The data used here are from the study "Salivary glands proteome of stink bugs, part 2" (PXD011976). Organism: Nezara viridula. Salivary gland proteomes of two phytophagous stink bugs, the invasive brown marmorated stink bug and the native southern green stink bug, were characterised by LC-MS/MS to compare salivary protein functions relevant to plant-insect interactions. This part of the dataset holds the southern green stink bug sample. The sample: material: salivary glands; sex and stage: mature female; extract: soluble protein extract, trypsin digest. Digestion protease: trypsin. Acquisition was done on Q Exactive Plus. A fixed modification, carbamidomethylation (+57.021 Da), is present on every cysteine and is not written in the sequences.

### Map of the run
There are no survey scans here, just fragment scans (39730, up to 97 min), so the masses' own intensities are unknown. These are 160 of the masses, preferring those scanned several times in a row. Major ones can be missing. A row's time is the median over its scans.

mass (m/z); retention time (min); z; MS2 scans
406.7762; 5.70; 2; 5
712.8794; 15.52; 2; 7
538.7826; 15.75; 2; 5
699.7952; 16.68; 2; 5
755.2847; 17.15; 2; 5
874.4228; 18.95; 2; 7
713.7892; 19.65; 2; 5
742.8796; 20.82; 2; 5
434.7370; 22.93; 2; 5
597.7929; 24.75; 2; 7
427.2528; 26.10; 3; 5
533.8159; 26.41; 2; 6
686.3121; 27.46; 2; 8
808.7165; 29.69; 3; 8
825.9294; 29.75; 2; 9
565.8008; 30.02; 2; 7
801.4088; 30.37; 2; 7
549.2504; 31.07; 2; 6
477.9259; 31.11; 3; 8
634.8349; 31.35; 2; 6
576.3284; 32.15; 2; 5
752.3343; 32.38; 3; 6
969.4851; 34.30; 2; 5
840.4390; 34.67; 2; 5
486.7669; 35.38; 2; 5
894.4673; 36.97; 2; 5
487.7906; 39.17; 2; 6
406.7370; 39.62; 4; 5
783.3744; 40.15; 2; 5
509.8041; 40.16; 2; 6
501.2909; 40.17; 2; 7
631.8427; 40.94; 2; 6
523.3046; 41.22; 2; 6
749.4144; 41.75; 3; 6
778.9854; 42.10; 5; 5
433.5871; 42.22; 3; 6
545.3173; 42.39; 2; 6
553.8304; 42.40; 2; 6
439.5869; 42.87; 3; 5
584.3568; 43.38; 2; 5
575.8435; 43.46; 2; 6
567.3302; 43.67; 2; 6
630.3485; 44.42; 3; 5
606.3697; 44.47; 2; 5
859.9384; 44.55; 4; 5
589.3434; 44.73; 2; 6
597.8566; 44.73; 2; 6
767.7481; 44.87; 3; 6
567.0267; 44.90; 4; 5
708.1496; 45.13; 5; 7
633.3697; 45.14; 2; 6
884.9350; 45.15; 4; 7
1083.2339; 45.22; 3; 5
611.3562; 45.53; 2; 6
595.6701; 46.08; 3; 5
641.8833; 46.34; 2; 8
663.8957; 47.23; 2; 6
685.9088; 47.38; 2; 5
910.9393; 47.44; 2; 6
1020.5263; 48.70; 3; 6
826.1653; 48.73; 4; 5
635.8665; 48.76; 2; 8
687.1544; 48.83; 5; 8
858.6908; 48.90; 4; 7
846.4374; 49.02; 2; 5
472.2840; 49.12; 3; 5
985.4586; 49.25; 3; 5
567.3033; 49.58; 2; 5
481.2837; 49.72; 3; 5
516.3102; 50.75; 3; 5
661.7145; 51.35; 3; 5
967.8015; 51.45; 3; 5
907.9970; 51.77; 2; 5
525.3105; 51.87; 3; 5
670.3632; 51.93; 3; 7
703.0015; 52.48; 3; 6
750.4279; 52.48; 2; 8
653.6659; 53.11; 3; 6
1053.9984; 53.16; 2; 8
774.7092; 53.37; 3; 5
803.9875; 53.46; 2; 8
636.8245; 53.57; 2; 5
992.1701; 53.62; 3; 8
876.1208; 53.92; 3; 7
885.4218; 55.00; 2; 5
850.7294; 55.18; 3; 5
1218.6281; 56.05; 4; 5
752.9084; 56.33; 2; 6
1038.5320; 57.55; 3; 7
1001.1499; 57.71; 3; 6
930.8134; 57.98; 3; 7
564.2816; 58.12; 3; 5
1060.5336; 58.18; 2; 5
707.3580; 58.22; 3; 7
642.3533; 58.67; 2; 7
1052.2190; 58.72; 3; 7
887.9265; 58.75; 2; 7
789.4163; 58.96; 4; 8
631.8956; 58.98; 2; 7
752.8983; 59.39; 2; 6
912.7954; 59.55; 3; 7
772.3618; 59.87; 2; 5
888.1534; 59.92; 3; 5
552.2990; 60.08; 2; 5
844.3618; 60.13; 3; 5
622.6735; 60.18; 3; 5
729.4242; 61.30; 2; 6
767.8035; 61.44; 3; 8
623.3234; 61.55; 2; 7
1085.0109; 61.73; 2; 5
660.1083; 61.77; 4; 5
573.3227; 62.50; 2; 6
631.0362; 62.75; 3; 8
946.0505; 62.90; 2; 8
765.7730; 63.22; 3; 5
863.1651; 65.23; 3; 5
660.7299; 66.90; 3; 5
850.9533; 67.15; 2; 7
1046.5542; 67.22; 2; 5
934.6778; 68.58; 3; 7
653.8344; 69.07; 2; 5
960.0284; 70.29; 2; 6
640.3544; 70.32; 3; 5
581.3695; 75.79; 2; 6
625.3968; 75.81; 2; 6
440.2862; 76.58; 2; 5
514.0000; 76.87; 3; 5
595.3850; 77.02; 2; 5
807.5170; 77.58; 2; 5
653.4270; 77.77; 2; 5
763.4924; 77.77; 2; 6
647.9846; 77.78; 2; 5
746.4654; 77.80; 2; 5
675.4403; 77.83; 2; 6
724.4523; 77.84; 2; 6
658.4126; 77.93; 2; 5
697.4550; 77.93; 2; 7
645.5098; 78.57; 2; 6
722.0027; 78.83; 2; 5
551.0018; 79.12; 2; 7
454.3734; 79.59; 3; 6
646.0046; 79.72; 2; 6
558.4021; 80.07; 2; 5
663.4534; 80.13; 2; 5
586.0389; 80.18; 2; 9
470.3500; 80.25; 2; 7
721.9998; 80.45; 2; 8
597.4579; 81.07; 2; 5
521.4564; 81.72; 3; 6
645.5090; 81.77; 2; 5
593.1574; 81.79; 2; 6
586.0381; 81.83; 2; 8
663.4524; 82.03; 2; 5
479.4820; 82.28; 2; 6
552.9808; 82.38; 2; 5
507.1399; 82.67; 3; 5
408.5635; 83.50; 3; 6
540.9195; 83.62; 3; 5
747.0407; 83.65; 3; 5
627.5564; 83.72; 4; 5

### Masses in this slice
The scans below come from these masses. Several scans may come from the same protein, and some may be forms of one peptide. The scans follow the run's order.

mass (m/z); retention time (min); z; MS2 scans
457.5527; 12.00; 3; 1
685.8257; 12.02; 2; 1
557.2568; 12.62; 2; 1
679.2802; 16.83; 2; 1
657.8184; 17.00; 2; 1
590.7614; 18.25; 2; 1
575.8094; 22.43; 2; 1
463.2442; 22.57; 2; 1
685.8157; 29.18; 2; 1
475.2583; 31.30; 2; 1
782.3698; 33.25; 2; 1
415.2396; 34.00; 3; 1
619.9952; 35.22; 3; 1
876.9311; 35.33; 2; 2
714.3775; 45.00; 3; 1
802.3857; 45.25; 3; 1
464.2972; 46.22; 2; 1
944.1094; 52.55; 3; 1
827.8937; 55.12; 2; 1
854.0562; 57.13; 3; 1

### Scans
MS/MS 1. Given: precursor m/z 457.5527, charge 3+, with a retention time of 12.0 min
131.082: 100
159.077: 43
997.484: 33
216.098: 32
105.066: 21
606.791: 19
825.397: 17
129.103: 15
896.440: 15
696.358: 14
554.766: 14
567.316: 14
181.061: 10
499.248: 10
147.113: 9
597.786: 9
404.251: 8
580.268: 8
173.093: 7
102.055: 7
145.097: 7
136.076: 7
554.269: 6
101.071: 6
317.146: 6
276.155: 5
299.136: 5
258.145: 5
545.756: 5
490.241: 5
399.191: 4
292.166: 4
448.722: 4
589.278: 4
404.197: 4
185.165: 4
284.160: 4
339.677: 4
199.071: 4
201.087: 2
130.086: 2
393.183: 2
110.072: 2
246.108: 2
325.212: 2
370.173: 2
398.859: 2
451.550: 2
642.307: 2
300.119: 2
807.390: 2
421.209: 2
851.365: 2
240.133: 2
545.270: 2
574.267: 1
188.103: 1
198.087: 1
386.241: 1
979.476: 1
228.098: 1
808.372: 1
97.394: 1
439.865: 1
Peptide call: SASQTAEEYKEK (prob. 99%)
What each peak is:
* 131.08 = a(2)
* 159.08 = b(2)
* 997.48 = y(8)
* 216.10 = internal SQ
* 606.79 = y(10)++
* 825.40 = y(6)
* 129.10 = y(1)-H2O
* 896.44 = y(7)
* 696.36 = y(5)
* 554.77 = y(9)-NH3++
* 567.32 = y(4)
* 499.25 = y(8)++
* 147.11 = y(1)
* 597.79 = y(10)-H2O++
* 404.25 = y(3)
* 173.09 = internal TA
* 102.06 = immonium E
* 145.10 = internal TA-CO
* 136.08 = immonium Y
* 554.27 = y(9)-H2O++
* 101.07 = immonium Q
* 317.15 = internal SQT
* 276.16 = y(2)
* 299.14 = internal SQT-H2O
* 258.15 = y(2)-H2O
* 490.24 = y(8)-H2O++
* 292.17 = internal YK
* 448.72 = y(7)++
* 404.20 = y(6)-H2O++
* 284.16 = y(4)++
* 339.68 = y(5)-H2O++
* 201.09 = internal AE
* 130.09 = y(1)-NH3
* 246.11 = b(3)
* 451.55 = p-H2O+++
* 642.31 = y(11)++
* 807.39 = y(6)-H2O
* 421.21 = internal EYK
* 188.10 = internal SQ-CO
* 198.09 = internal SQ-H2O
* 386.24 = y(3)-H2O
* 979.48 = y(8)-H2O
* 228.10 = b(3)-H2O
* 808.37 = y(6)-NH3

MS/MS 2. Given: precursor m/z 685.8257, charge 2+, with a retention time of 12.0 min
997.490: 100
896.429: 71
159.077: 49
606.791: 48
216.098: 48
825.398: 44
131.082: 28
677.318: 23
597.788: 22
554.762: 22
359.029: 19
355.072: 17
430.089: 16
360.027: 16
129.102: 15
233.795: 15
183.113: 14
Same neutral mass as scan 1, in a different charge state and at about the same time. The peaks in common include scan 1's b(2), y(6), y(7), y(8) and y(10)++.
Peptide call: SASQTAEEYKEK (prob. 90%)
What each peak is:
* 997.49 = y(8)
* 896.43 = y(7)
* 159.08 = b(2)
* 606.79 = y(10)++
* 216.10 = internal SQ
* 825.40 = y(6)
* 131.08 = a(2)
* 677.32 = p-NH3++
* 597.79 = y(10)-H2O++
* 554.76 = y(9)-NH3++
* 129.10 = y(1)-H2O

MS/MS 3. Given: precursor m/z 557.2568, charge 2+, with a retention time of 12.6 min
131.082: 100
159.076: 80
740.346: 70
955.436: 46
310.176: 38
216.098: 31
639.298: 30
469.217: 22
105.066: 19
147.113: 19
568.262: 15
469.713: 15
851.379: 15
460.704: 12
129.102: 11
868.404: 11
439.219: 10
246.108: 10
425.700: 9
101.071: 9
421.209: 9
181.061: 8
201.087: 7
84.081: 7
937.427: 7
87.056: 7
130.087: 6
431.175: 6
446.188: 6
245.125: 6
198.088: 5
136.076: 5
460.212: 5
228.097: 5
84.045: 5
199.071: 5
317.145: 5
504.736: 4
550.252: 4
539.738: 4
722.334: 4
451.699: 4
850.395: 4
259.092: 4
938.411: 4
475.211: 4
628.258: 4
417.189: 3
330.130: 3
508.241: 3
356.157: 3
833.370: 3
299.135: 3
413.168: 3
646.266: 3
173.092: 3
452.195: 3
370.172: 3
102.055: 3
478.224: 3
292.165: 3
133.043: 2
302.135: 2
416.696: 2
Compared with scan 1, this peptide measures about 257.14 Da lighter. The peaks in common include that scan's b(2), b(3) and y(1). Moved by the same mass: that scan's y(4) to 310.18 (y(2) here), y(5) to 439.22 (y(3) here), y(6) to 568.26 (y(4) here), y(7) to 639.30 (y(5) here), y(8) to 740.35 (y(6) here).
Peptide call: SASQTAEEYK (prob. 99%)
What each peak is:
* 131.08 = a(2)
* 159.08 = b(2)
* 740.35 = y(6)
* 955.44 = y(8)
* 310.18 = y(2)
* 216.10 = internal SQ
* 639.30 = y(5)
* 469.22 = y(8)-H2O++
* 147.11 = y(1)
* 568.26 = y(4)
* 469.71 = y(8)-NH3++
* 851.38 = y(7)-NH3
* 129.10 = y(1)-H2O
* 868.40 = y(7)
* 439.22 = y(3)
* 246.11 = b(3)
* 425.70 = y(7)-H2O++
* 101.07 = immonium Q
* 421.21 = y(3)-H2O
* 201.09 = internal AE
* 84.08 = immonium K-NH3
* 937.43 = y(8)-H2O
* 130.09 = y(1)-NH3
* 431.18 = internal TAEE
* 198.09 = internal SQ-H2O
* 136.08 = immonium Y
* 228.10 = b(3)-H2O
* 84.05 = immonium E-H2O
* 317.15 = internal SQT
* 504.74 = y(9)-H2O++
* 550.25 = y(4)-H2O
* 722.33 = y(6)-H2O
* 850.40 = y(7)-H2O
* 259.09 = internal EE
* 938.41 = y(8)-NH3
* 475.21 = b(5)
* 330.13 = internal AEE
* 356.16 = b(4)-H2O
* 299.14 = internal SQT-H2O
* 173.09 = internal TA
* 102.06 = immonium E
* 478.22 = y(8)++
* 292.17 = y(2)-H2O
* 302.14 = internal TAE

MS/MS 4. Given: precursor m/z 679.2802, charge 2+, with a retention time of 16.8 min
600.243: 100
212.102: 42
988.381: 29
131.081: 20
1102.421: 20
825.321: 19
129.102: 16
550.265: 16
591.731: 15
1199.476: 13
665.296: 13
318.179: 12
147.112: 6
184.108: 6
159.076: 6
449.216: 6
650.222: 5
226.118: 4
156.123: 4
Peptide call: SAPNYCDTMGNK (prob. 99%)
What each peak is:
* 600.24 = y(10)++
* 212.10 = internal PN
* 988.38 = y(8)
* 131.08 = a(2)
* 1102.42 = y(9)
* 825.32 = y(7)
* 129.10 = y(1)-H2O
* 550.27 = y(5)
* 591.73 = y(10)-NH3++
* 1199.48 = y(10)
* 665.30 = y(6)
* 318.18 = y(3)
* 147.11 = y(1)
* 184.11 = internal PN-CO
* 159.08 = b(2)
* 449.22 = y(4)
* 650.22 = internal PNYCD

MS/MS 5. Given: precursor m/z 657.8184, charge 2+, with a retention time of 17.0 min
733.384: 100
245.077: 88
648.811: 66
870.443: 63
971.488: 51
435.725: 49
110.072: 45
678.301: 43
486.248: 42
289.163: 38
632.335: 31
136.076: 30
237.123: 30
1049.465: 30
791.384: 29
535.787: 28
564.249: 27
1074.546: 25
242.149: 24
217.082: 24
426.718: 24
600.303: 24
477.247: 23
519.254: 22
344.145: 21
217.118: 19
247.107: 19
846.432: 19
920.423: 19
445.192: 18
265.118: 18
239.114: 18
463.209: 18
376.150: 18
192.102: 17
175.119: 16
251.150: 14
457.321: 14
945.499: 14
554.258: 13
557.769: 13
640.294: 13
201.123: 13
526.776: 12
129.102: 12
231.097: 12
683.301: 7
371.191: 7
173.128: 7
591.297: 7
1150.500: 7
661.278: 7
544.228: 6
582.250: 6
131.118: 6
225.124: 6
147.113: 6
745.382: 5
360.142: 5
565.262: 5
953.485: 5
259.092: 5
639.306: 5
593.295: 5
Peptide call: DEVTHTLTENR (prob. 99%)
What each peak is:
* 733.38 = y(6)
* 245.08 = b(2)
* 648.81 = p-H2O++
* 870.44 = y(7)
* 971.49 = y(8)
* 435.73 = y(7)++
* 110.07 = immonium H
* 486.25 = y(8)++
* 289.16 = y(2)
* 632.34 = y(5)
* 535.79 = y(9)++
* 217.08 = a(2)
* 426.72 = y(7)-H2O++
* 600.30 = y(10)++
* 477.25 = y(8)-H2O++
* 519.25 = y(4)
* 344.15 = b(3)
* 445.19 = b(4)
* 239.11 = internal TH
* 175.12 = y(1)
* 554.26 = a(5)
* 201.12 = internal VT
* 526.78 = y(9)-H2O++
* 231.10 = internal TE
* 683.30 = b(6)
* 173.13 = internal VT-CO
* 591.30 = y(10)-H2O++
* 582.25 = b(5)
* 953.49 = y(8)-H2O
Probable second peptide in the scan: IQEVTGQAVENK/2 at m/z 658.35, with y(1) 147.11, b(2) 242.15, b(3) 371.19, y(7) 745.38, y(8) 846.43, y(9) 945.50, y(10) 1074.55

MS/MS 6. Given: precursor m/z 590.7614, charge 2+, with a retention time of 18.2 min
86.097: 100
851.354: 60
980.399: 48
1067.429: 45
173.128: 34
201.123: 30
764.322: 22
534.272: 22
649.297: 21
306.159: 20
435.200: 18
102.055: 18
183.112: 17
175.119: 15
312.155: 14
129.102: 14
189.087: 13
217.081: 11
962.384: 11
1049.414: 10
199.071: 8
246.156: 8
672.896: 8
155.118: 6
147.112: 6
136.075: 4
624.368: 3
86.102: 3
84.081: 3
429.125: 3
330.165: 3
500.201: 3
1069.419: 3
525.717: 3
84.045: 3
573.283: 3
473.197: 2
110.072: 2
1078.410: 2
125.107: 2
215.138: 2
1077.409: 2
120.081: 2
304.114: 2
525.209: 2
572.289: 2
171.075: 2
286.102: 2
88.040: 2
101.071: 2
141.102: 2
Peptide call: LSESDDVEMR (prob. 99%)
What each peak is:
* 86.10 = immonium L/I
* 851.35 = y(7)
* 980.40 = y(8)
* 1067.43 = y(9)
* 173.13 = a(2)
* 201.12 = b(2)
* 764.32 = y(6)
* 534.27 = y(4)
* 649.30 = y(5)
* 306.16 = y(2)
* 435.20 = y(3)
* 102.06 = immonium E
* 183.11 = b(2)-H2O
* 175.12 = y(1)
* 312.16 = b(3)-H2O
* 189.09 = internal SE-CO
* 217.08 = internal SE
* 962.38 = y(8)-H2O
* 1049.41 = y(9)-H2O
* 199.07 = internal SE-H2O
* 330.17 = b(3)
* 84.05 = immonium E-H2O
* 304.11 = internal SES
* 525.21 = y(9)-H2O++
* 286.10 = internal SES-H2O
* 88.04 = immonium D

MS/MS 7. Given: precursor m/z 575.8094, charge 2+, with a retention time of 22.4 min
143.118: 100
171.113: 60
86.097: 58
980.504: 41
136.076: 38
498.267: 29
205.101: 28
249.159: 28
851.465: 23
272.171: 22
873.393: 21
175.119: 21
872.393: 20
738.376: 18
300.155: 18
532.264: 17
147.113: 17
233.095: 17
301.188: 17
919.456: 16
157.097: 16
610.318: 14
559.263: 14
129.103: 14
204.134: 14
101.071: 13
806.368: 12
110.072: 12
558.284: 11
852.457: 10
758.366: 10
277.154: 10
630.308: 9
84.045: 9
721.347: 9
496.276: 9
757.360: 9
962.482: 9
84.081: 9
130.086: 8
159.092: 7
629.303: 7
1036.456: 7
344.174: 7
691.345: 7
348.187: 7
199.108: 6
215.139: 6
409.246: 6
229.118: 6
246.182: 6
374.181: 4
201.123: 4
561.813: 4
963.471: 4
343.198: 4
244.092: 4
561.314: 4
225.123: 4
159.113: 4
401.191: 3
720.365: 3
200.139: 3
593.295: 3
Peptide call: AVELQNSYVK (prob. 99%)
What each peak is:
* 143.12 = a(2)
* 171.11 = b(2)
* 86.10 = immonium L/I
* 980.50 = y(8)
* 136.08 = immonium Y
* 851.47 = y(7)
* 738.38 = y(6)
* 300.16 = b(3)
* 147.11 = y(1)
* 610.32 = y(5)
* 129.10 = y(1)-H2O
* 101.07 = immonium Q
* 84.05 = immonium E-H2O
* 721.35 = y(6)-NH3
* 496.28 = y(4)
* 84.08 = immonium K-NH3
* 130.09 = y(1)-NH3
* 409.25 = y(3)
* 229.12 = internal VE
* 246.18 = y(2)
* 201.12 = internal VE-CO
* 963.47 = y(8)-NH3
* 720.37 = y(6)-H2O
* 593.30 = y(5)-NH3
Probable second peptide in the scan: TMIDGTMTPGK/2 at m/z 576.28, with y(2) 204.13, b(2) 233.10, y(3) 301.19, y(7) 691.35, y(8) 806.37, y(9) 919.46

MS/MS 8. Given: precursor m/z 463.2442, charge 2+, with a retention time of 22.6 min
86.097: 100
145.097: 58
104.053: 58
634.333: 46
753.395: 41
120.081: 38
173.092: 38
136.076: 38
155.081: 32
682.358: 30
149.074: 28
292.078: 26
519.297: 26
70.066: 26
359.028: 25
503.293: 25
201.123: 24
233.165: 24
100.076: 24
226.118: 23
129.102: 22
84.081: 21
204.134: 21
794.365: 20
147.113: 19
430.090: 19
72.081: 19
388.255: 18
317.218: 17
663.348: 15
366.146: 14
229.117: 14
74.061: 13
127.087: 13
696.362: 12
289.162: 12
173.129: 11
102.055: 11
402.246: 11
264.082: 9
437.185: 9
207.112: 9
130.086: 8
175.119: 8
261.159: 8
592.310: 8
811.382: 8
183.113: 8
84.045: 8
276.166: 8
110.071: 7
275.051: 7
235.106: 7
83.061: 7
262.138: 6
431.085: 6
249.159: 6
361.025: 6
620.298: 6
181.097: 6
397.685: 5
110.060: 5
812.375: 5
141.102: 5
Peptide call: ATAYMALGK (prob. 99%)
What each peak is:
* 86.10 = immonium L/I
* 145.10 = a(2)
* 104.05 = immonium M
* 753.40 = y(7)
* 173.09 = b(2)
* 136.08 = immonium Y
* 155.08 = b(2)-H2O
* 682.36 = y(6)
* 519.30 = y(5)
* 226.12 = b(3)-H2O
* 129.10 = y(1)-H2O
* 84.08 = immonium K-NH3
* 204.13 = y(2)
* 147.11 = y(1)
* 388.26 = y(4)
* 317.22 = y(3)
* 366.15 = internal AYM
* 74.06 = immonium T
* 437.19 = internal AYMA
* 207.11 = internal AY-CO
* 130.09 = y(1)-NH3
* 235.11 = internal AY

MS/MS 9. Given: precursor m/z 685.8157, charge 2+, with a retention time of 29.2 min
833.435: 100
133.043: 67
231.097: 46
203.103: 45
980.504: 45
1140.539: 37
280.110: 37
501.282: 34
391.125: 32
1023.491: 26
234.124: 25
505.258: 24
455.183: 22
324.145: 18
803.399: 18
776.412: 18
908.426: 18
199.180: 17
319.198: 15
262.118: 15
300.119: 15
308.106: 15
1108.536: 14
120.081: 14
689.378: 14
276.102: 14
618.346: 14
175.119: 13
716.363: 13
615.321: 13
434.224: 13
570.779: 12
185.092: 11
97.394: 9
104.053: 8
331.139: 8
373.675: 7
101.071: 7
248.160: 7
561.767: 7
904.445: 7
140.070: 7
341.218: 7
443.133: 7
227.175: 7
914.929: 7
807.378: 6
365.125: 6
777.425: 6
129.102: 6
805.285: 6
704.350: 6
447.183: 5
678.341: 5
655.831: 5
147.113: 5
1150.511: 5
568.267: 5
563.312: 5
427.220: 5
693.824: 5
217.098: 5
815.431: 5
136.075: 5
Peptide call: TECFGSALADATK (prob. 99%)
What each peak is:
* 833.44 = y(9)
* 133.04 = immonium C(cam)
* 231.10 = b(2)
* 203.10 = a(2)
* 980.50 = y(10)
* 1140.54 = y(11)
* 280.11 = internal CF-CO
* 391.13 = b(3)
* 505.26 = y(5)
* 776.41 = y(8)
* 319.20 = y(3)
* 308.11 = internal CF
* 120.08 = immonium F
* 689.38 = y(7)
* 618.35 = y(6)
* 434.22 = y(4)
* 248.16 = y(2)
* 561.77 = y(11)-H2O++
* 365.13 = internal CFG
* 129.10 = y(1)-H2O
* 147.11 = y(1)
* 815.43 = y(9)-H2O

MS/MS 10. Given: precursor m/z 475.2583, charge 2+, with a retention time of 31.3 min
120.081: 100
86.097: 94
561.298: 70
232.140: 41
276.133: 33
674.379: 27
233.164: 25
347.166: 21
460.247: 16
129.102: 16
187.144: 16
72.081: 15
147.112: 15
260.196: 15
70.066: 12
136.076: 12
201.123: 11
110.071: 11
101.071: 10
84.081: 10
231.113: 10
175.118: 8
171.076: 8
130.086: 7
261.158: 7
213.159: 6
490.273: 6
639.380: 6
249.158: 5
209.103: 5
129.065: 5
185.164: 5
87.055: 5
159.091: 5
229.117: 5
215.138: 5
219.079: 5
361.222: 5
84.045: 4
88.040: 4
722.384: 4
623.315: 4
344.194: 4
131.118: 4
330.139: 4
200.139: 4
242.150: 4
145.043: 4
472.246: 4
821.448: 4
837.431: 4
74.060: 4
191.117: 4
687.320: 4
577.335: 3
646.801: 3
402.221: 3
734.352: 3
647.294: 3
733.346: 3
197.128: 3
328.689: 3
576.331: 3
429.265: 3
Peptide call: GAFITLN[Deamidated]GR (prob. 99%)
What each peak is:
* 120.08 = immonium F
* 86.10 = immonium L/I
* 561.30 = y(5)
* 232.14 = y(2)
* 276.13 = b(3)
* 674.38 = y(6)
* 233.16 = internal FI-CO
* 347.17 = y(3)
* 460.25 = y(4)
* 187.14 = internal IT-CO
* 201.12 = internal LN[Deamidated]-CO
* 101.07 = a(2)
* 175.12 = y(1)
* 261.16 = internal FI
* 129.07 = b(2)
* 229.12 = internal LN[Deamidated]
* 215.14 = internal IT
* 330.14 = y(3)-NH3
* 821.45 = y(7)
* 74.06 = immonium T
* 402.22 = y(7)-H2O++
* 197.13 = internal IT-H2O
* 328.69 = y(6)-H2O++

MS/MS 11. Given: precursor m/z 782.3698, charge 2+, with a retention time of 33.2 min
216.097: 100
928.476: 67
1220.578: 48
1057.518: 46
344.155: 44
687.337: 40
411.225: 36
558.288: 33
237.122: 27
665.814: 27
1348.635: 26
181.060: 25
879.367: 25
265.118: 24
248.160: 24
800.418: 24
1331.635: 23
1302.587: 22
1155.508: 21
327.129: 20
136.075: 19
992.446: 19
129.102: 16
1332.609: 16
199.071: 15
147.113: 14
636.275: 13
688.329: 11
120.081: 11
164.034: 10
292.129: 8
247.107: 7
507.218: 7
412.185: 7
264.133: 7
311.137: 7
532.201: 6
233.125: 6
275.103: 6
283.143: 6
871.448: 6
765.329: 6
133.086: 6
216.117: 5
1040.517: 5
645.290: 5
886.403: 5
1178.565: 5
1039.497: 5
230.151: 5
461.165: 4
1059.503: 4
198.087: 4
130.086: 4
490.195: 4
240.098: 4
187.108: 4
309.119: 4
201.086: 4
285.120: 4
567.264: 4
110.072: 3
Peptide call: SQQYEGAIEFYTK (prob. 99%)
What each peak is:
* 216.10 = b(2)
* 928.48 = y(8)
* 1220.58 = y(10)
* 1057.52 = y(9)
* 344.16 = b(3)
* 687.34 = y(5)
* 411.23 = y(3)
* 558.29 = y(4)
* 237.12 = internal YT-CO
* 665.81 = y(11)-H2O++
* 1348.64 = y(11)
* 265.12 = internal YT
* 248.16 = y(2)
* 800.42 = y(6)
* 327.13 = b(3)-NH3
* 136.08 = immonium Y
* 129.10 = y(1)-H2O
* 199.07 = b(2)-NH3
* 147.11 = y(1)
* 120.08 = immonium F
* 292.13 = internal QY
* 247.11 = internal YT-H2O
* 507.22 = b(4)
* 412.19 = internal FYT
* 264.13 = internal QY-CO
* 311.14 = internal FY
* 283.14 = internal FY-CO
* 871.45 = y(7)
* 1039.50 = y(9)-H2O
* 230.15 = y(2)-H2O
* 198.09 = b(2)-H2O
* 130.09 = y(1)-NH3
* 490.20 = b(4)-NH3

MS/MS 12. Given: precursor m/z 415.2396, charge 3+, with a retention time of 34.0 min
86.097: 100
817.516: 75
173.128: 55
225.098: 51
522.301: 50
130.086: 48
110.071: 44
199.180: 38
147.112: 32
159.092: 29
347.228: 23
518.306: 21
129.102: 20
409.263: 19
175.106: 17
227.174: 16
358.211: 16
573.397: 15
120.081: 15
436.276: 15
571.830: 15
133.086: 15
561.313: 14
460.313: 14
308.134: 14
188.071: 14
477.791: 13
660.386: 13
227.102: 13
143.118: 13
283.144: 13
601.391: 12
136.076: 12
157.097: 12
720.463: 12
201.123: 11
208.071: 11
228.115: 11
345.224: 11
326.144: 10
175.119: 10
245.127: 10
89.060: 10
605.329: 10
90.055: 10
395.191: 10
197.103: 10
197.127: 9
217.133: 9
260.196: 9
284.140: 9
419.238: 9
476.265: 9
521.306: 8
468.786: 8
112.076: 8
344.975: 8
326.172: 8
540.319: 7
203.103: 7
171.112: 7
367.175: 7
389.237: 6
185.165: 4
Peptide call: TTSHPFLISLK (prob. 99%)
What each peak is:
* 86.10 = immonium L/I
* 817.52 = y(7)
* 173.13 = internal IS-CO
* 225.10 = internal SH
* 130.09 = y(1)-NH3
* 110.07 = immonium H
* 199.18 = internal LI-CO
* 147.11 = y(1)
* 347.23 = y(3)
* 129.10 = y(1)-H2O
* 409.26 = y(7)++
* 175.11 = a(2)
* 227.17 = internal LI
* 358.21 = internal PFL
* 573.40 = y(5)
* 120.08 = immonium F
* 571.83 = y(10)++
* 460.31 = y(4)
* 308.13 = internal TSH-H2O
* 477.79 = y(8)++
* 720.46 = y(6)
* 201.12 = internal IS
* 326.14 = internal TSH
* 245.13 = internal PF
* 197.10 = internal SH-CO
* 217.13 = internal PF-CO
* 260.20 = y(2)
* 521.31 = y(9)++
* 468.79 = y(8)-H2O++
* 203.10 = b(2)

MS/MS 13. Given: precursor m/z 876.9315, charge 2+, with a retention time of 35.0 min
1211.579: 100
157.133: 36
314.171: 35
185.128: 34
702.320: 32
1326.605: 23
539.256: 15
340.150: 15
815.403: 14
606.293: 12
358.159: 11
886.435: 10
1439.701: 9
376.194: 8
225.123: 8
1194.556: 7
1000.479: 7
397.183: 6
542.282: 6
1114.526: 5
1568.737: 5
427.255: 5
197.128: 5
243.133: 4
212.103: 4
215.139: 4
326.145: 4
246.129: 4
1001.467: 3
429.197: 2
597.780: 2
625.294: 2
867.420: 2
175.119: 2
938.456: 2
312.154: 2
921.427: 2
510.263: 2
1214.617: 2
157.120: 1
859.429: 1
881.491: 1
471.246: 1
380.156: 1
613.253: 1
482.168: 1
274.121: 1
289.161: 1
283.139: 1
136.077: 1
Peptide call: AIELDPNNAIYYSNR (prob. 99%)
What each peak is:
* 1211.58 = y(10)
* 157.13 = a(2)
* 314.17 = b(3)
* 185.13 = b(2)
* 702.32 = y(5)
* 1326.61 = y(11)
* 539.26 = y(4)
* 340.15 = internal ELD-H2O
* 815.40 = y(6)
* 606.29 = y(10)++
* 358.16 = internal ELD
* 886.44 = y(7)
* 1439.70 = y(12)
* 376.19 = y(3)
* 225.12 = internal IE-H2O
* 1194.56 = y(10)-NH3
* 1000.48 = y(8)
* 397.18 = internal PNNA
* 542.28 = b(5)
* 1114.53 = y(9)
* 1568.74 = y(13)
* 427.26 = b(4)
* 243.13 = internal IE
* 212.10 = internal PN
* 215.14 = internal IE-CO
* 326.15 = internal PNN
* 597.78 = y(10)-NH3++
* 867.42 = b(8)
* 175.12 = y(1)
* 938.46 = b(9)
* 921.43 = b(9)-NH3
* 510.26 = internal PNNAI
* 471.25 = internal IELD
* 289.16 = y(2)
* 136.08 = immonium Y

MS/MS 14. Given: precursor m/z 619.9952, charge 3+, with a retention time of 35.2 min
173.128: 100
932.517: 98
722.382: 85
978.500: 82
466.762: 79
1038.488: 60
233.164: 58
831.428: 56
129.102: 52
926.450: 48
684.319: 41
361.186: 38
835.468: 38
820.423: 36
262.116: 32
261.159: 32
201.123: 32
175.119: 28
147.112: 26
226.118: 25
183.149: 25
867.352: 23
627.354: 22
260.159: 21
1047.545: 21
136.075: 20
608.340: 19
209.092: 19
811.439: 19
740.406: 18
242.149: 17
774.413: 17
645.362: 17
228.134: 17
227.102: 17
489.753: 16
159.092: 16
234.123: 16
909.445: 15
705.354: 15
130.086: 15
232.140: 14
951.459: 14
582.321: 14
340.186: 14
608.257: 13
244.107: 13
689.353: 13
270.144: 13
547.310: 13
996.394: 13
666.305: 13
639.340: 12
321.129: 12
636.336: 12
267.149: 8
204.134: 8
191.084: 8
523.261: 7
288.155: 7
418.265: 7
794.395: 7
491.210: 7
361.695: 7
Peptide call: NKPELGTADPLNNFTVK (prob. 99%)
What each peak is:
* 932.52 = y(8)
* 722.38 = y(6)
* 466.76 = y(8)++
* 129.10 = y(1)-H2O
* 926.45 = b(9)
* 835.47 = y(7)
* 147.11 = y(1)
* 226.12 = b(2)-NH3
* 1047.55 = y(9)
* 608.34 = y(5)
* 811.44 = b(8)
* 740.41 = b(7)
* 909.45 = b(9)-NH3
* 705.35 = y(6)-NH3
* 130.09 = y(1)-NH3
* 582.32 = b(5)
* 340.19 = internal PEL
* 639.34 = b(6)
* 794.40 = b(8)-NH3
* 361.70 = y(6)++

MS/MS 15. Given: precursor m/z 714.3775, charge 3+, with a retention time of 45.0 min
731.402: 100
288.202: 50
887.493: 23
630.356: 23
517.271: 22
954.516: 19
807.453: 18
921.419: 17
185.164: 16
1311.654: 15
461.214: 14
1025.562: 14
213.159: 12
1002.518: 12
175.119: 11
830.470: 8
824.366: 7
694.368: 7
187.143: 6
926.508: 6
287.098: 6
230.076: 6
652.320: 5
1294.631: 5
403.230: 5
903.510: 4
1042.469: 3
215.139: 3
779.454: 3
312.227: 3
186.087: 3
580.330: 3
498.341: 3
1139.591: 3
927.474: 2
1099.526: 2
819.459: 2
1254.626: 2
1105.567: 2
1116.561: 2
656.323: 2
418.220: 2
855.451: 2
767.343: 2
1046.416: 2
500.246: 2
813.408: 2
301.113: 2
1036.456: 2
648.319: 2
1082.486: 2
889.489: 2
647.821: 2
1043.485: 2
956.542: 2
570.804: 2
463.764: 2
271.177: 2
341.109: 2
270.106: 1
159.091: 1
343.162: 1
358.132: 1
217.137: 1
Peptide call: VLVMHGGLFANDGVTLNDIR (prob. 99%)
What each peak is:
* 731.40 = y(6)
* 288.20 = y(2)
* 887.49 = y(8)
* 630.36 = y(5)
* 517.27 = y(4)
* 954.52 = b(9)
* 807.45 = b(8)
* 185.16 = a(2)
* 1311.65 = b(13)
* 1025.56 = b(10)
* 213.16 = b(2)
* 1002.52 = y(9)
* 175.12 = y(1)
* 830.47 = y(7)
* 694.37 = b(7)
* 187.14 = internal TL-CO
* 287.10 = internal NDG
* 230.08 = internal ND
* 1294.63 = b(13)-NH3
* 403.23 = y(3)
* 215.14 = internal TL
* 779.45 = a(8)
* 312.23 = b(3)
* 186.09 = internal AN
* 580.33 = b(5)
* 1139.59 = b(11)
* 1099.53 = y(10)-NH3
* 1254.63 = b(12)
* 1116.56 = y(10)
* 656.32 = b(13)++
* 500.25 = y(4)-NH3
* 301.11 = internal AND
* 271.18 = y(2)-NH3
* 343.16 = internal LND
* 358.13 = internal ANDG

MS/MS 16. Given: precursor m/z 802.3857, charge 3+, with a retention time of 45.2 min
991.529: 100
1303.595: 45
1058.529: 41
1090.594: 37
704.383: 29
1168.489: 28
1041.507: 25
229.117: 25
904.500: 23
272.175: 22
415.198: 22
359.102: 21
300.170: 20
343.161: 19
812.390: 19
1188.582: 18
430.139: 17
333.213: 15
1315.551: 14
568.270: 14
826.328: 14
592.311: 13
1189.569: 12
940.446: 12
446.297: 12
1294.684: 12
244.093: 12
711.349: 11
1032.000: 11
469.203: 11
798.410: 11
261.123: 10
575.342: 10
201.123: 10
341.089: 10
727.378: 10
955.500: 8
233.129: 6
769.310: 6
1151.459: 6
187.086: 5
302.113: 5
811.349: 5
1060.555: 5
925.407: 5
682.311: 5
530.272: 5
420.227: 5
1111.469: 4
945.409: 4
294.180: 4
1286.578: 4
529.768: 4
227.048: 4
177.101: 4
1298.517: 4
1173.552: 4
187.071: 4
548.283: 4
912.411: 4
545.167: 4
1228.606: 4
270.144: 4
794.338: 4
Peptide call: VENPGANEGGGEGFVSTVEELSVK (prob. 99%)
What each peak is:
* 991.53 = y(9)
* 1090.59 = y(10)
* 704.38 = y(6)
* 1168.49 = b(13)
* 229.12 = b(2)
* 904.50 = y(8)
* 343.16 = b(3)
* 333.21 = y(3)
* 1315.55 = b(14)
* 568.27 = b(6)
* 446.30 = y(4)
* 1294.68 = y(12)
* 244.09 = internal EN
* 1032.00 = y(21)++
* 469.20 = internal PGANE
* 575.34 = y(5)
* 201.12 = a(2)
* 1151.46 = b(13)-NH3
* 811.35 = b(8)
* 925.41 = b(10)
* 682.31 = b(7)
* 1111.47 = b(12)
* 1298.52 = b(14)-NH3
* 187.07 = internal EG
* 794.34 = b(8)-NH3

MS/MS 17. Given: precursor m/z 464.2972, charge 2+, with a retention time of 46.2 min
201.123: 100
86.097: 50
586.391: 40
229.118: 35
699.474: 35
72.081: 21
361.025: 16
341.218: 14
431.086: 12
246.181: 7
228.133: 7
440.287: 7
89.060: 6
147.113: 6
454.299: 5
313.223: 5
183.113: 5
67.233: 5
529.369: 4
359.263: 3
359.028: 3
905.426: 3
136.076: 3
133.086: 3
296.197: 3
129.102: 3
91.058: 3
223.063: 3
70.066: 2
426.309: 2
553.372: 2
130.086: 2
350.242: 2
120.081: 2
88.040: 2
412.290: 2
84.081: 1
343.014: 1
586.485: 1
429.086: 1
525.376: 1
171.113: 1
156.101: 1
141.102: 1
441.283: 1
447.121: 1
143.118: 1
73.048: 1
Peptide call: DLLGGLLVK (prob. 99%)
What each peak is:
* 201.12 = a(2)
* 86.10 = immonium L/I
* 586.39 = y(6)
* 229.12 = b(2)
* 699.47 = y(7)
* 72.08 = immonium V
* 341.22 = internal LLGG
* 246.18 = y(2)
* 228.13 = internal LGG
* 147.11 = y(1)
* 529.37 = y(5)
* 359.26 = y(3)
* 129.10 = y(1)-H2O
* 130.09 = y(1)-NH3
* 350.24 = y(7)++
* 88.04 = a(1)
* 84.08 = immonium K-NH3
* 171.11 = internal LG
* 143.12 = internal LG-CO

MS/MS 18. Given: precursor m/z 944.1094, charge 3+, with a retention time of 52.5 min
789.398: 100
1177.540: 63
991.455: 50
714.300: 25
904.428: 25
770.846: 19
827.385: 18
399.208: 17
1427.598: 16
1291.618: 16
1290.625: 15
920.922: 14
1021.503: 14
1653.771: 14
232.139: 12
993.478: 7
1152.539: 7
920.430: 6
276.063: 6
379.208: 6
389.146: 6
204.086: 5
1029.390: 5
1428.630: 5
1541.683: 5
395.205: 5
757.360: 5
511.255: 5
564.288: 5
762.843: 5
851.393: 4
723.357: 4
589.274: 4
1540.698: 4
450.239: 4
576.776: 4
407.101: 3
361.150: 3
Peptide call: NRQPPEEGLMCDLLWSDPQNAFGR (prob. 99%)
What each peak is:
* 789.40 = y(7)
* 1177.54 = y(10)
* 991.46 = y(9)
* 714.30 = b(12)++
* 904.43 = y(8)
* 770.85 = b(13)++
* 827.39 = b(14)++
* 399.21 = b(3)
* 1427.60 = b(12)
* 1291.62 = y(11) iso1
* 1290.63 = y(11)
* 1021.50 = b(9)
* 1653.77 = b(14)
* 232.14 = y(2)
* 1152.54 = b(10)
* 920.43 = b(15)++
* 276.06 = internal CD
* 379.21 = y(3)
* 389.15 = internal CDL
* 395.21 = y(7)++
* 511.26 = b(9)++
* 564.29 = y(5)
* 851.39 = b(7)
* 589.27 = y(10)++
* 1540.70 = b(13)
* 450.24 = y(4)
* 576.78 = b(10)++
* 407.10 = internal MCD

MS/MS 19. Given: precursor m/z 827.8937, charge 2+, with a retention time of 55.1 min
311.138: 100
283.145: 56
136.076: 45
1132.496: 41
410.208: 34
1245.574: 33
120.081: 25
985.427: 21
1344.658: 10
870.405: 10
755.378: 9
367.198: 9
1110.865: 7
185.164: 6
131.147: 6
Peptide call: YFVLFDDGSLMGYK (prob. 99%)
What each peak is:
* 311.14 = b(2)
* 283.15 = a(2)
* 136.08 = immonium Y
* 1132.50 = y(10)
* 410.21 = b(3)
* 1245.57 = y(11)
* 120.08 = immonium F
* 985.43 = y(9)
* 1344.66 = y(12)
* 870.41 = y(8)
* 755.38 = y(7)
* 367.20 = y(3)

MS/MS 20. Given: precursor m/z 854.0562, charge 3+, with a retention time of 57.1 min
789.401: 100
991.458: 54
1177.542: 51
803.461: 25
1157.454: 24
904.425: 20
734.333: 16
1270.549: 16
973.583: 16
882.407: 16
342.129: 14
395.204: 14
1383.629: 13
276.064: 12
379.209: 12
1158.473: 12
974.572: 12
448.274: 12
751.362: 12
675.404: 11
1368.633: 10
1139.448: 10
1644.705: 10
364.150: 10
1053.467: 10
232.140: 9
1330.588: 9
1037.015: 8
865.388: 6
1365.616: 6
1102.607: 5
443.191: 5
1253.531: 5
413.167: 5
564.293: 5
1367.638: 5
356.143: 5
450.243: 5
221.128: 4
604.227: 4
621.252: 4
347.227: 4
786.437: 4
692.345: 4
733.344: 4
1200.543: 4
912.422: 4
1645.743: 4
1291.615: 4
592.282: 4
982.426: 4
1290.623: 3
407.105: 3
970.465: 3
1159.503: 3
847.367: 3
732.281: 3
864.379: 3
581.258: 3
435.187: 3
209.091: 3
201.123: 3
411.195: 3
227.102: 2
Relative to scan 18, the neutral mass is about 270.16 Da lighter. Recurring here: that scan's y(4), y(5), y(7), y(7)++, y(8), y(9), y(10) and y(11). Shifted by that mass: scan 18's b(9) to 751.36 (b(7) here), b(12) to 1157.45 (b(10) here), b(13) to 1270.55 (b(11) here), b(14) to 1383.63 (b(12) here).
Peptide call: QPPEEGLMCDLLWSDPQNAFGR (prob. 99%)
What each peak is:
* 789.40 = y(7)
* 991.46 = y(9)
* 1177.54 = y(10)
* 1157.45 = b(10)
* 904.43 = y(8)
* 734.33 = b(7)-NH3
* 1270.55 = b(11)
* 882.41 = b(8)
* 395.20 = y(7)++
* 1383.63 = b(12)
* 276.06 = internal CD
* 379.21 = y(3)
* 751.36 = b(7)
* 1139.45 = b(10)-H2O
* 232.14 = y(2)
* 865.39 = b(8)-NH3
* 1365.62 = b(12)-H2O
* 1253.53 = b(11)-NH3
* 413.17 = internal PEEG
* 564.29 = y(5)
* 356.14 = internal PEE
* 450.24 = y(4)
* 621.25 = b(6)-NH3
* 692.35 = y(6)
* 733.34 = b(7)-H2O
* 1290.62 = y(11)
* 407.11 = internal MCD
* 1159.50 = y(20)-NH3++
* 864.38 = b(8)-H2O
* 581.26 = b(5)
* 435.19 = b(4)-NH3
* 209.09 = b(2)-NH3
* 227.10 = internal PE

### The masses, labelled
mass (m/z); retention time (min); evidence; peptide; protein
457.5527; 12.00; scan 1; SASQTAEEYKEK; Serine/threonine-protein phosphatase 5 (A0A9P0H702)
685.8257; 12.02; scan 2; SASQTAEEYKEK; Serine/threonine-protein phosphatase 5 (A0A9P0H702)
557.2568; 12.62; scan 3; SASQTAEEYK; Serine/threonine-protein phosphatase 5 (A0A9P0H702)
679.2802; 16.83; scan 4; SAPNYCDTMGNK; Serine/threonine-protein phosphatase 5 (A0A9P0H702)
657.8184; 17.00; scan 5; DEVTHTLTENR; non-specific serine/threonine protein kinase (A0A9P0GX32)
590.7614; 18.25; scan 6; LSESDDVEMR; non-specific serine/threonine protein kinase (A0A9P0GX32)
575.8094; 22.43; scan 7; AVELQNSYVK; Serine/threonine-protein phosphatase 5 (A0A9P0H702)
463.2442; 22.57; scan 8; ATAYMALGK; Serine/threonine-protein phosphatase 5 (A0A9P0H702)
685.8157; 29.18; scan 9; TECFGSALADATK; Serine/threonine-protein phosphatase 5 (A0A9P0H702)
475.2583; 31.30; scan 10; GAFITLN[Deamidated]GR; Serine/threonine-protein phosphatase 5 (A0A9P0H702)
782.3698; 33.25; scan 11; SQQYEGAIEFYTK; Serine/threonine-protein phosphatase 5 (A0A9P0H702)
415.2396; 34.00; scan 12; TTSHPFLISLK; non-specific serine/threonine protein kinase (A0A9P0GX32)
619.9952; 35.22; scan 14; NKPELGTADPLNNFTVK; non-specific serine/threonine protein kinase (A0A9P0GX32)
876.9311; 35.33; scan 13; AIELDPNNAIYYSNR; Serine/threonine-protein phosphatase 5 (A0A9P0H702)
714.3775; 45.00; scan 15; VLVMHGGLFANDGVTLNDIR; Serine/threonine-protein phosphatase 5 (A0A9P0H702)
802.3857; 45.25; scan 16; VENPGANEGGGEGFVSTVEELSVK; non-specific serine/threonine protein kinase (A0A9P0GX32)
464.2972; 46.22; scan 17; DLLGGLLVK; non-specific serine/threonine protein kinase (A0A9P0GX32)
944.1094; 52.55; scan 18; NRQPPEEGLMCDLLWSDPQNAFGR; Serine/threonine-protein phosphatase 5 (A0A9P0H702)
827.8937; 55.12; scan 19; YFVLFDDGSLMGYK; non-specific serine/threonine protein kinase (A0A9P0GX32)
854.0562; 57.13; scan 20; QPPEEGLMCDLLWSDPQNAFGR; Serine/threonine-protein phosphatase 5 (A0A9P0H702)

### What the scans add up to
- Scans 1, 2, 3, 4, 7, 8, 9, 10, 11, 13, 15, 18 and 20: 12 peptides of Serine/threonine-protein phosphatase 5 (NEZAVI_LOCUS6633, A0A9P0H702). These scans cover residues 10-21, 28-55, 62-84, 90-98, 335-354, 359-382 and 434-454 of its 485 residues.
- Scans 5, 6, 12, 14, 16, 17 and 19: 7 peptides of non-specific serine/threonine protein kinase (NEZAVI_LOCUS712, A0A9P0GX32). These scans cover residues 36-66, 118-151, 213-223, 227-237 and 400-408 of its 521 residues.